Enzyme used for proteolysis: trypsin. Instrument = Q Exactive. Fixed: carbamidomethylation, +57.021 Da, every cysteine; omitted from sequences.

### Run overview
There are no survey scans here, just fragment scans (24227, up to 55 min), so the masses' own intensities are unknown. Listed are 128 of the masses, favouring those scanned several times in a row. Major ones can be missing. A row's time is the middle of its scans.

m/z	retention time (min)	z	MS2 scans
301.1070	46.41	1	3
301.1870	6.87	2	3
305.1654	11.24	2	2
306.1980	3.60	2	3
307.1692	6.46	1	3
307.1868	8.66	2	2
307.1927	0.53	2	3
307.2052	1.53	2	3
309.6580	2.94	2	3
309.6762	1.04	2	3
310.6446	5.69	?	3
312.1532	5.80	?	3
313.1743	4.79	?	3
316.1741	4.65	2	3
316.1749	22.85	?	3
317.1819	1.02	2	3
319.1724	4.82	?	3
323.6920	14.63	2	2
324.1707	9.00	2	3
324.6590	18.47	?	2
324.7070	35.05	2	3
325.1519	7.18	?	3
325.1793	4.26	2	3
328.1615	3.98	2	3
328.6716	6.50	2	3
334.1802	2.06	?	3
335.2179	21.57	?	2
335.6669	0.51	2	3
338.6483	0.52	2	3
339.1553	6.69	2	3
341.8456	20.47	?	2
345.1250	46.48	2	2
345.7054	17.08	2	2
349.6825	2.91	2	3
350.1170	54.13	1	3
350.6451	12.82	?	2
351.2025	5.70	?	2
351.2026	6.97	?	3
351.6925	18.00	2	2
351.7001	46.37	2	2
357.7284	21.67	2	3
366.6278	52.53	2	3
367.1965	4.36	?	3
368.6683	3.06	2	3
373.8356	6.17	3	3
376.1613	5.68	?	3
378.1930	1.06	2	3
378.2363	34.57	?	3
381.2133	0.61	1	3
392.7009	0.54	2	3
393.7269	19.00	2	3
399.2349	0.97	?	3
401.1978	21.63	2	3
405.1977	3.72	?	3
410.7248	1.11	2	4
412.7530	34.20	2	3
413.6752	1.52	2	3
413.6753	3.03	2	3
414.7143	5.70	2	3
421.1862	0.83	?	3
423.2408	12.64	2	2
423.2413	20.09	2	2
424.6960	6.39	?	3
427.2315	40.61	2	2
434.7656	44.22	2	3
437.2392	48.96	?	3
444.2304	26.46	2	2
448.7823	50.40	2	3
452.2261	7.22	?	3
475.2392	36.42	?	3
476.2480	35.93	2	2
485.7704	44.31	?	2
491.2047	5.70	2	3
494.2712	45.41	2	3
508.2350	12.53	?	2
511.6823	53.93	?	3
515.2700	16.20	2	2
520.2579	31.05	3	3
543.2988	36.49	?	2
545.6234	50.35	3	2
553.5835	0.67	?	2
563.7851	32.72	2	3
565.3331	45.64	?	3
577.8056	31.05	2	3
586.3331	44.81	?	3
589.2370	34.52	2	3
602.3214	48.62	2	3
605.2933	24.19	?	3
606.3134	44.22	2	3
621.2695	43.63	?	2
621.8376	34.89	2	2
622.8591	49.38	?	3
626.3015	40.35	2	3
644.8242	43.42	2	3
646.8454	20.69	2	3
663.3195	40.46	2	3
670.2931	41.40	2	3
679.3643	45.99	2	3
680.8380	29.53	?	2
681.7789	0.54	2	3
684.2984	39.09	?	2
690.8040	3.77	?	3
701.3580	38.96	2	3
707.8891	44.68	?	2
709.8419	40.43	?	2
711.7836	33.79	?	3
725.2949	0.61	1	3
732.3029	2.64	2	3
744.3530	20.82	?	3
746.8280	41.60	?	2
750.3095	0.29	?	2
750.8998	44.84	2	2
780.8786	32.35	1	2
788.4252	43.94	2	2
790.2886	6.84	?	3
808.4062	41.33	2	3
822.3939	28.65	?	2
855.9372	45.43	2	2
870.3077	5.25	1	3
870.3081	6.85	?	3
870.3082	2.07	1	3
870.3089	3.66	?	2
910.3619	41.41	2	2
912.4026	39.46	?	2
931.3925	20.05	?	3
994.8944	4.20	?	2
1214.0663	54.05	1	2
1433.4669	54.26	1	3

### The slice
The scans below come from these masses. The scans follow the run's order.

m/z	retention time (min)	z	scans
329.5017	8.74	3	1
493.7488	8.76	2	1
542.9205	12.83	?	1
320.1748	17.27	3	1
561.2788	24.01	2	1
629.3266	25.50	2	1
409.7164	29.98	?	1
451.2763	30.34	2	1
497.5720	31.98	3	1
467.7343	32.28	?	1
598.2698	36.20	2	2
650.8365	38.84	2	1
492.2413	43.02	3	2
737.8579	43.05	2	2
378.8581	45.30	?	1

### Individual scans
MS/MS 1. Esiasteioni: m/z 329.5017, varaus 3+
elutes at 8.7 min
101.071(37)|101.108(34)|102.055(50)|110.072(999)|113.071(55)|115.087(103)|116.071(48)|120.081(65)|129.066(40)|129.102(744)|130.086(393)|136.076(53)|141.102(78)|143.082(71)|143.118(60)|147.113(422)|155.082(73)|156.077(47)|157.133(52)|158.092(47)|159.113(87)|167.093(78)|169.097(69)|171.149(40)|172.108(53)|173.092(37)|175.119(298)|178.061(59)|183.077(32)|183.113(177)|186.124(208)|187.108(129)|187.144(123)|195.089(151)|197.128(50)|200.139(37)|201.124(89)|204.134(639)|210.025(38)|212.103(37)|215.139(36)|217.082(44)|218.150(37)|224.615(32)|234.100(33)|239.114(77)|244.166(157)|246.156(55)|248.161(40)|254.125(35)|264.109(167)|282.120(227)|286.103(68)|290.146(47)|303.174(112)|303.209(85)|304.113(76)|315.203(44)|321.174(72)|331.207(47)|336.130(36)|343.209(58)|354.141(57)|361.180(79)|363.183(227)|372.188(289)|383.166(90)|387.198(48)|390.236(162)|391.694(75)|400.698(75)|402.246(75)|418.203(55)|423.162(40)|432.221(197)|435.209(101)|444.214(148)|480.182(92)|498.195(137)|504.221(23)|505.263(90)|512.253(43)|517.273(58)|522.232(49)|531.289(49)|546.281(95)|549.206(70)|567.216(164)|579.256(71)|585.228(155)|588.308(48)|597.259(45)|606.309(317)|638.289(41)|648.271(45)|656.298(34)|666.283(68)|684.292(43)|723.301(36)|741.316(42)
Sequence: VSGHTDSVGK (high)
Peak identities: 147.113 = y1 | 204.134 = y2 | 390.236 = y4 | 505.263 = y5 | 606.309 = y6 | 372.188 = y7++ | 400.698 = y8++ | 444.214 = y9++ | 187.108 = b2 | 597.259 = b6 | 684.292 = b7 | 129.102 = y1-H2O | 130.086 = y1-NH3 | 186.124 = y2-H2O | 391.694 = y8-H2O++ | 435.209 = y9-H2O++ | 169.097 = b2-H2O | 579.256 = b6-H2O | 666.283 = b7-H2O | 159.113 = a2 | 656.298 = a7 | 167.093 = internal GH-CO | 195.089 = internal GH | 217.082 = internal TD | 239.114 = internal HT | 264.109 = internal SGH-H2O | 282.120 = internal SGH | 286.103 = internal TDS-H2O | 304.113 = internal TDS | 336.130 = internal HTD-H2O | 354.141 = internal HTD | 383.166 = internal SGHT | 101.108 = imm K | 110.072 = imm H

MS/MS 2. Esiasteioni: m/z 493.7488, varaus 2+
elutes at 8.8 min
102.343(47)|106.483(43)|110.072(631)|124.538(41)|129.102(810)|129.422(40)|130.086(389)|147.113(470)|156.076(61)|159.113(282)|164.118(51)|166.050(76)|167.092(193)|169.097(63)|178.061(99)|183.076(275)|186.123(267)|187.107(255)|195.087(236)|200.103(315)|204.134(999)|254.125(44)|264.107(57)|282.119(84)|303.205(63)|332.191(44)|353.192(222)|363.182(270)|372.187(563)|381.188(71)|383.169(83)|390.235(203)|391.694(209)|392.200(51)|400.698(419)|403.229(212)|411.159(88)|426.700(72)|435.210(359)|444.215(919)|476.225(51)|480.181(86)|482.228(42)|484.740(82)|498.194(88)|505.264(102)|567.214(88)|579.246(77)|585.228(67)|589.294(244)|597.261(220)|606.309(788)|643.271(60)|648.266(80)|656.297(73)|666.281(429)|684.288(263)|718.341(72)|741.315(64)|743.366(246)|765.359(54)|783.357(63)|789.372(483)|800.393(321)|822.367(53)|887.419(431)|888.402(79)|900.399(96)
The same neutral mass as scan 1, in a different charge state and at about the same time. Shared peaks include that scan's y1, y2, y4, y5, y6, y7++, y8++ and y9++.
Sequence: VSGHTDSVGK (high)
Peak identities: 147.113 = y1 | 204.134 = y2 | 303.205 = y3 | 390.235 = y4 | 505.264 = y5 | 606.309 = y6 | 743.366 = y7 | 372.187 = y7++ | 800.393 = y8 | 400.698 = y8++ | 887.419 = y9 | 444.215 = y9++ | 187.107 = b2 | 381.188 = b4 | 597.261 = b6 | 684.288 = b7 | 783.357 = b8 | 129.102 = y1-H2O | 130.086 = y1-NH3 | 186.123 = y2-H2O | 391.694 = y8-H2O++ | 435.210 = y9-H2O++ | 169.097 = b2-H2O | 363.182 = b4-H2O | 579.246 = b6-H2O | 666.281 = b7-H2O | 765.359 = b8-H2O | 822.367 = b9-H2O | 159.113 = a2 | 353.192 = a4 | 656.297 = a7 | 484.740 = precursor-H2O++ | 167.092 = internal GH-CO | 195.087 = internal GH | 264.107 = internal SGH-H2O | 282.119 = internal SGH | 383.169 = internal SGHT | 411.159 = internal GHTD | 110.072 = imm H

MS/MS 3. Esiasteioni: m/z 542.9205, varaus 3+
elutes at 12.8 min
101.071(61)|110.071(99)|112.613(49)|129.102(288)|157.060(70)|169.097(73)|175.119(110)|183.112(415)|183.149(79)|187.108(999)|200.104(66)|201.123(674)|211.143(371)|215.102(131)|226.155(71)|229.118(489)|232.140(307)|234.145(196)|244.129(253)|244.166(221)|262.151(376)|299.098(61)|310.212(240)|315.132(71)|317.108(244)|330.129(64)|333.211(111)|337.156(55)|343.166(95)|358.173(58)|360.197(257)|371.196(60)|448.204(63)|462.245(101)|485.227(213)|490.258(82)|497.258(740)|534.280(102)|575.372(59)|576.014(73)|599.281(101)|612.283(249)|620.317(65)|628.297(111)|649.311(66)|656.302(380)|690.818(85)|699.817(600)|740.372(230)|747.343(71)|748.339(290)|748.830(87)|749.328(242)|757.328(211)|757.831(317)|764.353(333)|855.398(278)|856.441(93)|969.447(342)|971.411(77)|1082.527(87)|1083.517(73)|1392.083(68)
Sequence: LDSGGDLNDKDHQGR (high)
Peak identities: 175.119 = y1 | 232.140 = y2 | 360.197 = y3 | 497.258 = y4 | 612.283 = y5 | 740.372 = y6 | 855.398 = y7 | 969.447 = y8 | 485.227 = y8++ | 1082.527 = y9 | 599.281 = y10++ | 656.302 = y12++ | 699.817 = y13++ | 757.328 = y14++ | 229.118 = b2 | 343.166 = y3-NH3 | 690.818 = y13-H2O++ | 201.123 = a2 | 244.129 = internal DK | 317.108 = internal DSGG | 358.173 = internal NDK | 101.071 = imm Q | 110.071 = imm H | 757.831 = y14++ isotope

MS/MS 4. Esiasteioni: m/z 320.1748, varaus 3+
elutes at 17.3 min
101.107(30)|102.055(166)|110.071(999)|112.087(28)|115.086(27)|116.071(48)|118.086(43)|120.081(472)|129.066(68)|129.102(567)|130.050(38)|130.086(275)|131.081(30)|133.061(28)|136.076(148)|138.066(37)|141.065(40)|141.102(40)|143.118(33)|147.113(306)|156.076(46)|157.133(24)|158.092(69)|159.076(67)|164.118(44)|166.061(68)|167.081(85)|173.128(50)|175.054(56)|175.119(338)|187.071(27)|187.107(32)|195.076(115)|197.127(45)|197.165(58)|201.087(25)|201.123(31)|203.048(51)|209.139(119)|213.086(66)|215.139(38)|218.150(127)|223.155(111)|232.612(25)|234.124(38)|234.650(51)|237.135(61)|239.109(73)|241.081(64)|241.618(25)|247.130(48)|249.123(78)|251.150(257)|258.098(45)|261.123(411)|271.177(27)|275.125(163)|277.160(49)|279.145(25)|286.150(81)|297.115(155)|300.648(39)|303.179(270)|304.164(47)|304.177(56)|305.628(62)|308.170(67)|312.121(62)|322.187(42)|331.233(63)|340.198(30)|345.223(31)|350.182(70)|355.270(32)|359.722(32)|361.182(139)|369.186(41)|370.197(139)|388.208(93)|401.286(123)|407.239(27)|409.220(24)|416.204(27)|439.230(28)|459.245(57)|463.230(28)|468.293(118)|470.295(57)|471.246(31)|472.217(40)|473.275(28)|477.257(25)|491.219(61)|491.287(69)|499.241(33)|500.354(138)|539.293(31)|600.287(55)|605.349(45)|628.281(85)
Sequence: (-17.03)-QEIHHLAK (high)
Peak identities: 147.113 = y1 | 218.150 = y2 | 331.233 = y3 | 468.293 = y4 | 234.650 = y4++ | 605.349 = y5 | 303.179 = y5++ | 359.722 = y6++ | 241.081 = b2 | 491.219 = b4 | 628.281 = b5 | 129.102 = y1-H2O | 130.086 = y1-NH3 | 201.123 = y2-NH3 | 213.086 = a2 | 463.230 = a4 | 600.287 = a5 | 322.187 = internal HLA | 388.208 = internal IHH | 459.245 = internal HHLA | 101.107 = imm K | 102.055 = imm E | 110.071 = imm H

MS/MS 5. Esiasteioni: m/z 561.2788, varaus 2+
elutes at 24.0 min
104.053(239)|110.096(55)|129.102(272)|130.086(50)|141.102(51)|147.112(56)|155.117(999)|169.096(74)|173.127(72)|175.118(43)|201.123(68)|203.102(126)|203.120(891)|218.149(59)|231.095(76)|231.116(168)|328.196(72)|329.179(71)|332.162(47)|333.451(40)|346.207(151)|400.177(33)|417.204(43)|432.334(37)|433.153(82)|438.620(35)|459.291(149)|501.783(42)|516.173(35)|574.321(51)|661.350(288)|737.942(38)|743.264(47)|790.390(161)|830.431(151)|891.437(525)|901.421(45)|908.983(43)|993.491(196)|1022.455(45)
Sequence: VMTESDIQAK (high)
Peak identities: 147.112 = y1 | 218.149 = y2 | 346.207 = y3 | 459.291 = y4 | 574.321 = y5 | 661.350 = y6 | 790.390 = y7 | 891.437 = y8 | 231.116 = b2 | 332.162 = b3 | 129.102 = y1-H2O | 130.086 = y1-NH3 | 201.123 = y2-NH3 | 328.196 = y3-H2O | 329.179 = y3-NH3 | 203.120 = a2 | 203.102 = internal TE-CO | 231.095 = internal TE | 433.153 = internal TESD | 104.053 = imm M

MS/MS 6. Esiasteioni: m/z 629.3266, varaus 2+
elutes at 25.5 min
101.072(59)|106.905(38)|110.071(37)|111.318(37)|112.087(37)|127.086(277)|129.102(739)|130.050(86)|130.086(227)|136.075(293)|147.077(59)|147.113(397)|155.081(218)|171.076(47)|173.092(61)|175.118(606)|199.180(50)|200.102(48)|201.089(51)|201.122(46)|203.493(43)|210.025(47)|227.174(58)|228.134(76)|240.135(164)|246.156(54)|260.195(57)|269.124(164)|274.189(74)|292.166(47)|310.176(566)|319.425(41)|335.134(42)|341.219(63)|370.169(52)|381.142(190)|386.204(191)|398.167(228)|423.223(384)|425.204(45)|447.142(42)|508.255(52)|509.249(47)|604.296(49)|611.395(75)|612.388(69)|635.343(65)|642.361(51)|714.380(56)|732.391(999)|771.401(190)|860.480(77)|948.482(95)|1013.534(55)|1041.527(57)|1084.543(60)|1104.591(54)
Sequence: GPNEKPPLDYK (high)
Peak identities: 147.113 = y1 | 310.176 = y2 | 425.204 = y3 | 635.343 = y5 | 732.391 = y6 | 860.480 = y7 | 155.081 = b2 | 269.124 = b3 | 398.167 = b4 | 948.482 = b9 | 129.102 = y1-H2O | 130.086 = y1-NH3 | 292.166 = y2-H2O | 714.380 = y6-H2O | 381.142 = b4-NH3 | 508.255 = b5-H2O | 127.086 = a2 | 370.169 = a4 | 423.223 = internal PPLD | 136.075 = imm Y

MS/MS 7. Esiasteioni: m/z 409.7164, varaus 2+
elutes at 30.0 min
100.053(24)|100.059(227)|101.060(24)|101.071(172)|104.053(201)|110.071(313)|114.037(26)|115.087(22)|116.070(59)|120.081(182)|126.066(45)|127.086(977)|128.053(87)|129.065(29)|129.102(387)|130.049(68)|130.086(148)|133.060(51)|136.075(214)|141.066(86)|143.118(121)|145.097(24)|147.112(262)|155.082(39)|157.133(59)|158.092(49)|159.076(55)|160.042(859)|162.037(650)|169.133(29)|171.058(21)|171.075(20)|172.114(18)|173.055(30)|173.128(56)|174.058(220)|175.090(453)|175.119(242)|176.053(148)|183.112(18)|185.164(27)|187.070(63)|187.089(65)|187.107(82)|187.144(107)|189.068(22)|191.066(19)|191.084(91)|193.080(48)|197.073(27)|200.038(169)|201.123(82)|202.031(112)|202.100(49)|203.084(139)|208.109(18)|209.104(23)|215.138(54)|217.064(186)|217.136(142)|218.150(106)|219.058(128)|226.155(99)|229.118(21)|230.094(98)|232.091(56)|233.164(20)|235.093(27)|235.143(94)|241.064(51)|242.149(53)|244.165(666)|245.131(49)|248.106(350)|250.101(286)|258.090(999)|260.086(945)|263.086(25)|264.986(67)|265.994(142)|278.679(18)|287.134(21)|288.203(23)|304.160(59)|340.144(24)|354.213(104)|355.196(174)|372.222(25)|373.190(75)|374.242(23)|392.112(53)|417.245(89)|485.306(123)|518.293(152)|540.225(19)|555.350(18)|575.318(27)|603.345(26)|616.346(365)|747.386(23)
Sequence: AMMLQPK (fairly high)
Peak identities: 147.112 = y1 | 244.165 = y2 | 372.222 = y3 | 485.306 = y4 | 616.346 = y5 | 747.386 = y6 | 203.084 = b2 | 129.102 = y1-H2O | 130.086 = y1-NH3 | 226.155 = y2-H2O | 354.213 = y3-H2O | 355.196 = y3-NH3 | 175.090 = a2 | 101.071 = imm Q | 104.053 = imm M

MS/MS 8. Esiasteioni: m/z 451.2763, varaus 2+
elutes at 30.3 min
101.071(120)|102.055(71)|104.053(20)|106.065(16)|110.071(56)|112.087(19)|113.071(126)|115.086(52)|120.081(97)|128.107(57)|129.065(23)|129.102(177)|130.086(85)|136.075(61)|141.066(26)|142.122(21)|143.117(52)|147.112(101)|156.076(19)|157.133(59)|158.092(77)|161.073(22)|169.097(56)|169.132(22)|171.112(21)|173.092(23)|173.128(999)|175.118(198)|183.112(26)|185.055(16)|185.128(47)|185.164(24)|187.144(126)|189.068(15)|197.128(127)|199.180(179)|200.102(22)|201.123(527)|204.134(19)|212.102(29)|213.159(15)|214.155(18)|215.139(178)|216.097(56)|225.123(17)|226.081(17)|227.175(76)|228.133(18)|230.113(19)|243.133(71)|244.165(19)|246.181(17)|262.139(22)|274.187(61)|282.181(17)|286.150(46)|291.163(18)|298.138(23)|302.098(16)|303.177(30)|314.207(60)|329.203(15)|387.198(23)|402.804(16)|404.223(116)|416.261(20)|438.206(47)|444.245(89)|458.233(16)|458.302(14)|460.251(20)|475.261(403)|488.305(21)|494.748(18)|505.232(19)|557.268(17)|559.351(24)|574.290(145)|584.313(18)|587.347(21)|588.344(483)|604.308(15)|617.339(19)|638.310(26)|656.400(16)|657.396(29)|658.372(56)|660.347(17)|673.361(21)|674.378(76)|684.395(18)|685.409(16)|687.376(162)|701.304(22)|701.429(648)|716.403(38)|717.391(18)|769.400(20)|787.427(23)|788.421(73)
Sequence: TVILATGAR (high)
Peak identities: 175.118 = y1 | 303.177 = y3 | 404.223 = y4 | 475.261 = y5 | 588.344 = y6 | 701.429 = y7 | 201.123 = b2 | 314.207 = b3 | 656.400 = b7 | 158.092 = y1-NH3 | 286.150 = y3-NH3 | 387.198 = y4-NH3 | 458.233 = y5-NH3 | 183.112 = b2-H2O | 173.128 = a2 | 101.071 = internal GA-CO | 129.065 = internal GA | 157.133 = internal LA-CO | 173.092 = internal AT | 185.128 = internal LA | 185.164 = internal VI-CO | 199.180 = internal IL-CO | 212.102 = internal ATG-H2O | 213.159 = internal VI | 227.175 = internal IL | 230.113 = internal ATG | 112.087 = imm R-NH3

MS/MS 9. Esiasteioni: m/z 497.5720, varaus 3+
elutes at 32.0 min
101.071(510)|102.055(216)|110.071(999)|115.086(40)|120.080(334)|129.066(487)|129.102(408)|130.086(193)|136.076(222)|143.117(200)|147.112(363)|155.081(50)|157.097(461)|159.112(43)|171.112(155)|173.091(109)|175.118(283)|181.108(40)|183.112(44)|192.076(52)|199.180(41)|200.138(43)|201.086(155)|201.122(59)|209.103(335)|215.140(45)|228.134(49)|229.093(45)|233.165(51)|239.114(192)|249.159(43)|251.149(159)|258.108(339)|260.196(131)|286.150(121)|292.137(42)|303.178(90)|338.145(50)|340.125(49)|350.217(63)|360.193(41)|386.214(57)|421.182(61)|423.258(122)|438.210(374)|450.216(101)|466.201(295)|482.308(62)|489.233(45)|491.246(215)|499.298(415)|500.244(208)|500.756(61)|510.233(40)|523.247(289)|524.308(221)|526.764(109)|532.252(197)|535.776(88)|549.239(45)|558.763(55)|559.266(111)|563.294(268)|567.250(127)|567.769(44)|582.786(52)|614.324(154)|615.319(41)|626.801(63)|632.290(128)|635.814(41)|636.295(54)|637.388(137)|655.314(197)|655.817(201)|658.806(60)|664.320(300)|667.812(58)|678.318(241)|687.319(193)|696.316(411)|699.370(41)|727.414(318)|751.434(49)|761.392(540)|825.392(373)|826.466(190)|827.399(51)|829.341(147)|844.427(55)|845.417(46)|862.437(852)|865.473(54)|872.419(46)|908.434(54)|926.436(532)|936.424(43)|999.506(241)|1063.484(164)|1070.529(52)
Sequence: VGAEAHTFDIM(+15.99)QR (high)
Peak identities: 175.118 = y1 | 303.178 = y2 | 450.216 = y3 | 563.294 = y4 | 678.318 = y5 | 825.392 = y6 | 926.436 = y7 | 1063.484 = y8 | 532.252 = y8++ | 567.769 = y9++ | 632.290 = y10++ | 667.812 = y11++ | 696.316 = y12++ | 157.097 = b2 | 228.134 = b3 | 658.806 = b12++ | 286.150 = y2-NH3 | 386.214 = y3-CH4SO | 499.298 = y4-CH4SO | 614.324 = y5-CH4SO | 761.392 = y6-CH4SO | 862.437 = y7-CH4SO | 908.434 = y7-H2O | 523.247 = y8-H2O++ | 1070.529 = y9-CH4SO | 558.763 = y9-H2O++ | 559.266 = y9-NH3++ | 635.814 = y11-CH4SO++ | 664.320 = y12-CH4SO++ | 687.319 = y12-H2O++ | 129.102 = a2 | 200.138 = a3 | 258.108 = internal GAE | 338.145 = internal EAH | 101.071 = imm Q | 102.055 = imm E | 110.071 = imm H | 120.080 = imm F

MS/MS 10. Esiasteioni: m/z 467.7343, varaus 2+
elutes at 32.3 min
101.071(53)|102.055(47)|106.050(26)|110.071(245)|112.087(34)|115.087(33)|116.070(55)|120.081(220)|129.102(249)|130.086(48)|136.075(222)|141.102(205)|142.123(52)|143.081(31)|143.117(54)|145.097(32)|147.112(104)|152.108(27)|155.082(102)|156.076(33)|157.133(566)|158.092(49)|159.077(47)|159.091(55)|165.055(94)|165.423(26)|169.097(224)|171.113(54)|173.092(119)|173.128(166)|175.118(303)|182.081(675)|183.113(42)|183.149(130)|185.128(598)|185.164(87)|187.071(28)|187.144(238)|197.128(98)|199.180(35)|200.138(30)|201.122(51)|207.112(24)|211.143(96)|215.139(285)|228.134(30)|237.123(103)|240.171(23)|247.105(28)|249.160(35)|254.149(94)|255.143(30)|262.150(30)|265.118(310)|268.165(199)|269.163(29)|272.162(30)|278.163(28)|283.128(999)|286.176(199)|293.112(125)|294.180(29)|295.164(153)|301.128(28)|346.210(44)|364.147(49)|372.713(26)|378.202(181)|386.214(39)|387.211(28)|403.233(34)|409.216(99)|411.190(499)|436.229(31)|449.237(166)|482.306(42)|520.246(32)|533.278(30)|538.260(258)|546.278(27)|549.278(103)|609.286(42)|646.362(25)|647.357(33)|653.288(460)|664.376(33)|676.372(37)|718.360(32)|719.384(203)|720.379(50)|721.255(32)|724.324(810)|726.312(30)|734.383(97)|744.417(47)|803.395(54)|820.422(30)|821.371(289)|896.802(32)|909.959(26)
Sequence: LPADEFSR (high)
Peak identities: 175.118 = y1 | 262.150 = y2 | 409.216 = y3 | 538.260 = y4 | 653.288 = y5 | 724.324 = y6 | 821.371 = y7 | 411.190 = y7++ | 211.143 = b2 | 158.092 = y1-NH3 | 520.246 = y4-H2O | 183.149 = a2 | 364.147 = internal EFS | 102.055 = imm E | 112.087 = imm R-NH3 | 120.081 = imm F

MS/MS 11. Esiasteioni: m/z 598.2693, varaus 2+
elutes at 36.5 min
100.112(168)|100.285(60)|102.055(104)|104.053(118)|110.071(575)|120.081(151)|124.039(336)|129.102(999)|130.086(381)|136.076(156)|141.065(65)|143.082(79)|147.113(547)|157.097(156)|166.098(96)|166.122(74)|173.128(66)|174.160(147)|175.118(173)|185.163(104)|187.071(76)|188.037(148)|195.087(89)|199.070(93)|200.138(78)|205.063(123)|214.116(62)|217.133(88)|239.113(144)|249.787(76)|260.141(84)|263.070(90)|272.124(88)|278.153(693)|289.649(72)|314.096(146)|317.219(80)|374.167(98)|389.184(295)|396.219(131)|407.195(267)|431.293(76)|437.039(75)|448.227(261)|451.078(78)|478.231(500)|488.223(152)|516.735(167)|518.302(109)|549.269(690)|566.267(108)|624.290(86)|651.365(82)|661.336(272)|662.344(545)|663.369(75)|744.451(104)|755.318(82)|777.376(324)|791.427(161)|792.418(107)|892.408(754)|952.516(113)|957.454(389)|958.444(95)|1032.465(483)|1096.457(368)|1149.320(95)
Sequence: VGM(+15.99)DDLAAEMK (high)
Peak identities: 147.113 = y1 | 278.153 = y2 | 407.195 = y3 | 478.231 = y4 | 549.269 = y5 | 777.376 = y7 | 892.408 = y8 | 1096.457 = y10 | 157.097 = b2 | 130.086 = y1-NH3 | 260.141 = y2-H2O | 389.184 = y3-H2O | 1032.465 = y10-CH4SO | 129.102 = a2 | 566.267 = precursor-CH4SO++ | 143.082 = internal AA | 205.063 = internal GM(+15.99) | 263.070 = internal M(+15.99)D | 272.124 = internal AAE | 102.055 = imm E | 104.053 = imm M

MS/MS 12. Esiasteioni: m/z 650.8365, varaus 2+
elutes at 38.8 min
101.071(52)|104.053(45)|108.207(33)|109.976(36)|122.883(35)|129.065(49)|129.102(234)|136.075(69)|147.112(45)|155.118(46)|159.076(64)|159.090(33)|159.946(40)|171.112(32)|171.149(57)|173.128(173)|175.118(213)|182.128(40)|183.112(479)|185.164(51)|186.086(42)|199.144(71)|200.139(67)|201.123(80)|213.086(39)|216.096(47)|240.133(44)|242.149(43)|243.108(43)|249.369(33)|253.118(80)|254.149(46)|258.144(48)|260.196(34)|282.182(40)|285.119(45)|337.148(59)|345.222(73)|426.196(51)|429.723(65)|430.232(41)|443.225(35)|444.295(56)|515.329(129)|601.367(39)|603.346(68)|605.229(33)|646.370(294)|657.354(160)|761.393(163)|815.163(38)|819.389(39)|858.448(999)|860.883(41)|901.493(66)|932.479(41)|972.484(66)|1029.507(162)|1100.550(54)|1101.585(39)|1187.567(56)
Sequence: LSAGNPDMAVAVR (high)
Peak identities: 175.118 = y1 | 345.222 = y3 | 444.295 = y4 | 515.329 = y5 | 646.370 = y6 | 761.393 = y7 | 858.448 = y8 | 429.723 = y8++ | 972.484 = y9 | 1029.507 = y10 | 1100.550 = y11 | 1187.567 = y12 | 201.123 = b2 | 443.225 = b5 | 183.112 = b2-H2O | 254.149 = b3-H2O | 426.196 = b5-NH3 | 173.128 = a2 | 101.071 = internal AG-CO | 129.065 = internal AG | 159.076 = internal SA | 171.112 = internal AV | 213.086 = internal PD | 216.096 = internal SAG | 242.149 = internal AVA | 243.108 = internal AGN | 104.053 = imm M

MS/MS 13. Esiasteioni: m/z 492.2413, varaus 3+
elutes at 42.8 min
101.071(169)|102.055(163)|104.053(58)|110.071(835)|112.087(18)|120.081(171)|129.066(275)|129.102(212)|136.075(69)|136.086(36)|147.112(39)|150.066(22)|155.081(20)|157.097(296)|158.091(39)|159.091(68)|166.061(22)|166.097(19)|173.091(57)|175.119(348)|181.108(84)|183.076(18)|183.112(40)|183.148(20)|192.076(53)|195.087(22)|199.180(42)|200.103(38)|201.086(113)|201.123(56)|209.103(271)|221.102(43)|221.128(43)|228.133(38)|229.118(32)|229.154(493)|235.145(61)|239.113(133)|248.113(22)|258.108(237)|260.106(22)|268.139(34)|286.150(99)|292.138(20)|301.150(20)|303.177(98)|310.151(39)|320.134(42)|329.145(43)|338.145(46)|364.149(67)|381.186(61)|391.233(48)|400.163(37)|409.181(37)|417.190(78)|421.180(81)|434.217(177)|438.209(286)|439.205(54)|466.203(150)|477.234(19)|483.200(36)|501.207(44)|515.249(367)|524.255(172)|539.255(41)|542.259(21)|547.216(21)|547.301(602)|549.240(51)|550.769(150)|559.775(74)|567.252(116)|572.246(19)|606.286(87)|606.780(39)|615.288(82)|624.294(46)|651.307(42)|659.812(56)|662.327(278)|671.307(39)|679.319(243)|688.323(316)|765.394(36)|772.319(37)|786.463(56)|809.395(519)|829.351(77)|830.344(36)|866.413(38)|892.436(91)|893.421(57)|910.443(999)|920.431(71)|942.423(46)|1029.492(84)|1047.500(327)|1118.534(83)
Compared with scan 9, the neutral mass is about 15.99 Da lighter. The peaks in common include that scan's b2, b3, y1 and y2. Moved by the same mass: that scan's y3 to 434.217, y4 to 547.301, y5 to 662.327, y6 to 809.395, y7 to 910.443.
Sequence: VGAEAHTFDIMQR (high)
Peak identities: 175.119 = y1 | 303.177 = y2 | 434.217 = y3 | 547.301 = y4 | 662.327 = y5 | 809.395 = y6 | 910.443 = y7 | 1047.500 = y8 | 524.255 = y8++ | 1118.534 = y9 | 559.775 = y9++ | 624.294 = y10++ | 659.812 = y11++ | 688.323 = y12++ | 157.097 = b2 | 228.133 = b3 | 158.091 = y1-NH3 | 286.150 = y2-NH3 | 417.190 = y3-NH3 | 892.436 = y7-H2O | 893.421 = y7-NH3 | 1029.492 = y8-H2O | 515.249 = y8-H2O++ | 550.769 = y9-H2O++ | 615.288 = y10-H2O++ | 679.319 = y12-H2O++ | 129.102 = a2 | 129.066 = internal GA | 173.091 = internal AE-CO | 181.108 = internal AH-CO | 183.076 = internal AE-H2O | 201.086 = internal AE | 201.123 = internal DI-CO | 209.103 = internal AH | 221.102 = internal HT-H2O | 229.118 = internal DI | 239.113 = internal HT | 258.108 = internal GAE | 260.106 = internal MQ | 292.138 = internal AHT-H2O | 310.151 = internal AHT | 320.134 = internal EAH-H2O | 329.145 = internal GAEA | 338.145 = internal EAH | 364.149 = internal TFD | 409.181 = internal AEAH | 477.234 = internal TFDI | 501.207 = internal HTFD | 101.071 = imm Q | 102.055 = imm E | 104.053 = imm M | 110.071 = imm H | 112.087 = imm R-NH3 | 120.081 = imm F

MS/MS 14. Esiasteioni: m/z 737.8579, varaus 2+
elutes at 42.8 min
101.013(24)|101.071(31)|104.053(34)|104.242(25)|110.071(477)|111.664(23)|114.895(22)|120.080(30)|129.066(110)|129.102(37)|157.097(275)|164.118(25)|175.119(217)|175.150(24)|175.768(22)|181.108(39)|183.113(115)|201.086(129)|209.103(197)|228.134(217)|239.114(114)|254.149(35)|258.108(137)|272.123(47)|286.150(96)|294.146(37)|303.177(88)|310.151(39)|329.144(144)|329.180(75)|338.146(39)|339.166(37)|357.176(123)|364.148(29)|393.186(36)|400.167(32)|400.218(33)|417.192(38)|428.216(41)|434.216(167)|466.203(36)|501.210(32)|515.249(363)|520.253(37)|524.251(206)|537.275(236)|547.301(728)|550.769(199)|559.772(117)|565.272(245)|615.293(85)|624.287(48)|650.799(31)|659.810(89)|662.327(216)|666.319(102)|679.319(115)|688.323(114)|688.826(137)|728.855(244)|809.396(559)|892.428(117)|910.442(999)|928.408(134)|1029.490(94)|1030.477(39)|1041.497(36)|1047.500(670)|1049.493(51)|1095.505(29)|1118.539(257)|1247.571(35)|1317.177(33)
Same neutral mass as scan 13, at another charge and at about the same time. Shared peaks include that scan's y7, y8, y8++, y9, y9++, y10++, y11++ and y12++.
Sequence: VGAEAHTFDIMQR (high)
Peak identities: 175.119 = y1 | 303.177 = y2 | 434.216 = y3 | 547.301 = y4 | 662.327 = y5 | 809.396 = y6 | 910.442 = y7 | 1047.500 = y8 | 524.251 = y8++ | 1118.539 = y9 | 559.772 = y9++ | 1247.571 = y10 | 624.287 = y10++ | 659.810 = y11++ | 688.323 = y12++ | 157.097 = b2 | 228.134 = b3 | 357.176 = b4 | 428.216 = b5 | 565.272 = b6 | 666.319 = b7 | 928.408 = b9 | 1041.497 = b10 | 650.799 = b12++ | 286.150 = y2-NH3 | 417.192 = y3-NH3 | 892.428 = y7-H2O | 1029.490 = y8-H2O | 1030.477 = y8-NH3 | 515.249 = y8-H2O++ | 550.769 = y9-H2O++ | 615.293 = y10-H2O++ | 679.319 = y12-H2O++ | 339.166 = b4-H2O | 129.102 = a2 | 329.180 = a4 | 400.218 = a5 | 537.275 = a6 | 728.855 = precursor-H2O++ | 129.066 = internal GA | 181.108 = internal AH-CO | 201.086 = internal AE | 209.103 = internal AH | 239.114 = internal HT | 258.108 = internal GAE | 272.123 = internal AEA | 310.151 = internal AHT | 329.144 = internal GAEA | 338.146 = internal EAH | 364.148 = internal TFD | 501.210 = internal HTFD | 101.071 = imm Q | 104.053 = imm M | 110.071 = imm H | 120.080 = imm F | 688.826 = y12++ isotope

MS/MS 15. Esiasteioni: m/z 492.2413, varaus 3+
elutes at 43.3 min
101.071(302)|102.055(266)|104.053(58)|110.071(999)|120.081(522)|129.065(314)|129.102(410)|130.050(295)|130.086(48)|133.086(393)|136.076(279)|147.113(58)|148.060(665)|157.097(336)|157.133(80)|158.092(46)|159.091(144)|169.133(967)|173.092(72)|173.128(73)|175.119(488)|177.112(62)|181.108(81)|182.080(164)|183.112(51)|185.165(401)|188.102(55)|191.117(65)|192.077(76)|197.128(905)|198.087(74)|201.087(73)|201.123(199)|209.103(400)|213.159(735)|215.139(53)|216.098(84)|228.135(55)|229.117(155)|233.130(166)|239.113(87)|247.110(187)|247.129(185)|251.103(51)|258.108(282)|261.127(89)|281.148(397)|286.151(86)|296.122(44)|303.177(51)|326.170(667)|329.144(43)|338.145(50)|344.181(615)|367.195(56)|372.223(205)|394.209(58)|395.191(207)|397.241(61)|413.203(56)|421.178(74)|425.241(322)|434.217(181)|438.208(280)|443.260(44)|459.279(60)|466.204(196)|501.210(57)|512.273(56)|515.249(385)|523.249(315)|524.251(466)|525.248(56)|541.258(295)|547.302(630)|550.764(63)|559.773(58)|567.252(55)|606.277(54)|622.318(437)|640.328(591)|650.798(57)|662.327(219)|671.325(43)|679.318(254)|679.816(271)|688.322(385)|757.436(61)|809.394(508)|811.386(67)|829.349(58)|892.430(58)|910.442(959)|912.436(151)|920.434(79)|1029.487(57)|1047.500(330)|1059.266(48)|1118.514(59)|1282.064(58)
Same precursor as scan 13. The peaks in common include scan 13's y4, y5, y6, y7, y8, y8++, y9++ and y12++.
Sequence: VGAEAHTFDIMQR (high)
Peak identities: 175.119 = y1 | 303.177 = y2 | 434.217 = y3 | 547.302 = y4 | 662.327 = y5 | 809.394 = y6 | 910.442 = y7 | 1047.500 = y8 | 524.251 = y8++ | 559.773 = y9++ | 688.322 = y12++ | 157.097 = b2 | 228.135 = b3 | 650.798 = b12++ | 158.092 = y1-NH3 | 286.151 = y2-NH3 | 892.430 = y7-H2O | 1029.487 = y8-H2O | 515.249 = y8-H2O++ | 550.764 = y9-H2O++ | 679.318 = y12-H2O++ | 679.816 = y12-NH3++ | 129.102 = a2 | 258.108 = internal GAE | 329.144 = internal GAEA | 338.145 = internal EAH | 501.210 = internal HTFD | 101.071 = imm Q | 102.055 = imm E | 104.053 = imm M | 110.071 = imm H | 120.081 = imm F

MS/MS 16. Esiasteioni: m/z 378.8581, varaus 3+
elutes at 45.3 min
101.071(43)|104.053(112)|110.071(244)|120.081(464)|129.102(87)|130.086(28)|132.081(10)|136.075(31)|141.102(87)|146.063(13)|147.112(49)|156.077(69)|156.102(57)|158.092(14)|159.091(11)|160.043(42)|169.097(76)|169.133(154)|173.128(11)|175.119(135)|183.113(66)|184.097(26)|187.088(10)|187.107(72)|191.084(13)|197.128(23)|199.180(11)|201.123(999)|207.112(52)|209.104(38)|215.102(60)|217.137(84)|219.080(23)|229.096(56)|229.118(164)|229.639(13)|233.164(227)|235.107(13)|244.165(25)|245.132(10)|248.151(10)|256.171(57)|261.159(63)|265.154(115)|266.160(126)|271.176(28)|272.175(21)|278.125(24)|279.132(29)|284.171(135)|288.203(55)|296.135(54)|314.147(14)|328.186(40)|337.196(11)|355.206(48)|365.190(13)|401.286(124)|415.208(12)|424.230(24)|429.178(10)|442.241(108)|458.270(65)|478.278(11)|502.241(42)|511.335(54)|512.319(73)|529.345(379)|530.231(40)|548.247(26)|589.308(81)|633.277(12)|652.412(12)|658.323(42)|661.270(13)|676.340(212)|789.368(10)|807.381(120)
Sequence: VDLMSFSAHK (high)
Peak identities: 147.112 = y1 | 284.171 = y2 | 355.206 = y3 | 442.241 = y4 | 589.308 = y5 | 676.340 = y6 | 807.381 = y7 | 215.102 = b2 | 328.186 = b3 | 129.102 = y1-H2O | 130.086 = y1-NH3 | 266.160 = y2-H2O | 337.196 = y3-H2O | 424.230 = y4-H2O | 658.323 = y6-H2O | 789.368 = y7-H2O | 187.107 = a2 | 278.125 = internal SAH-H2O | 296.135 = internal SAH | 104.053 = imm M | 110.071 = imm H | 120.081 = imm F

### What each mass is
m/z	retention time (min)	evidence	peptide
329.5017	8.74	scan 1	VSGHTDSVGK
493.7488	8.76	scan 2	VSGHTDSVGK
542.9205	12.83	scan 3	LDSGGDLNDKDHQGR
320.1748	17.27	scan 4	(-17.03)-QEIHHLAK
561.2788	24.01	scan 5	VMTESDIQAK
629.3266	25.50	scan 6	GPNEKPPLDYK
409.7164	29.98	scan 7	AMMLQPK
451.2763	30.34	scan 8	TVILATGAR
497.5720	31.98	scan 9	VGAEAHTFDIM(+15.99)QR
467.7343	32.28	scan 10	LPADEFSR
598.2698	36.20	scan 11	VGM(+15.99)DDLAAEMK
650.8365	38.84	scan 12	LSAGNPDMAVAVR
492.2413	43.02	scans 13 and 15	VGAEAHTFDIMQR
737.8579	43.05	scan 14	VGAEAHTFDIMQR
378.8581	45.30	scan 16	VDLMSFSAHK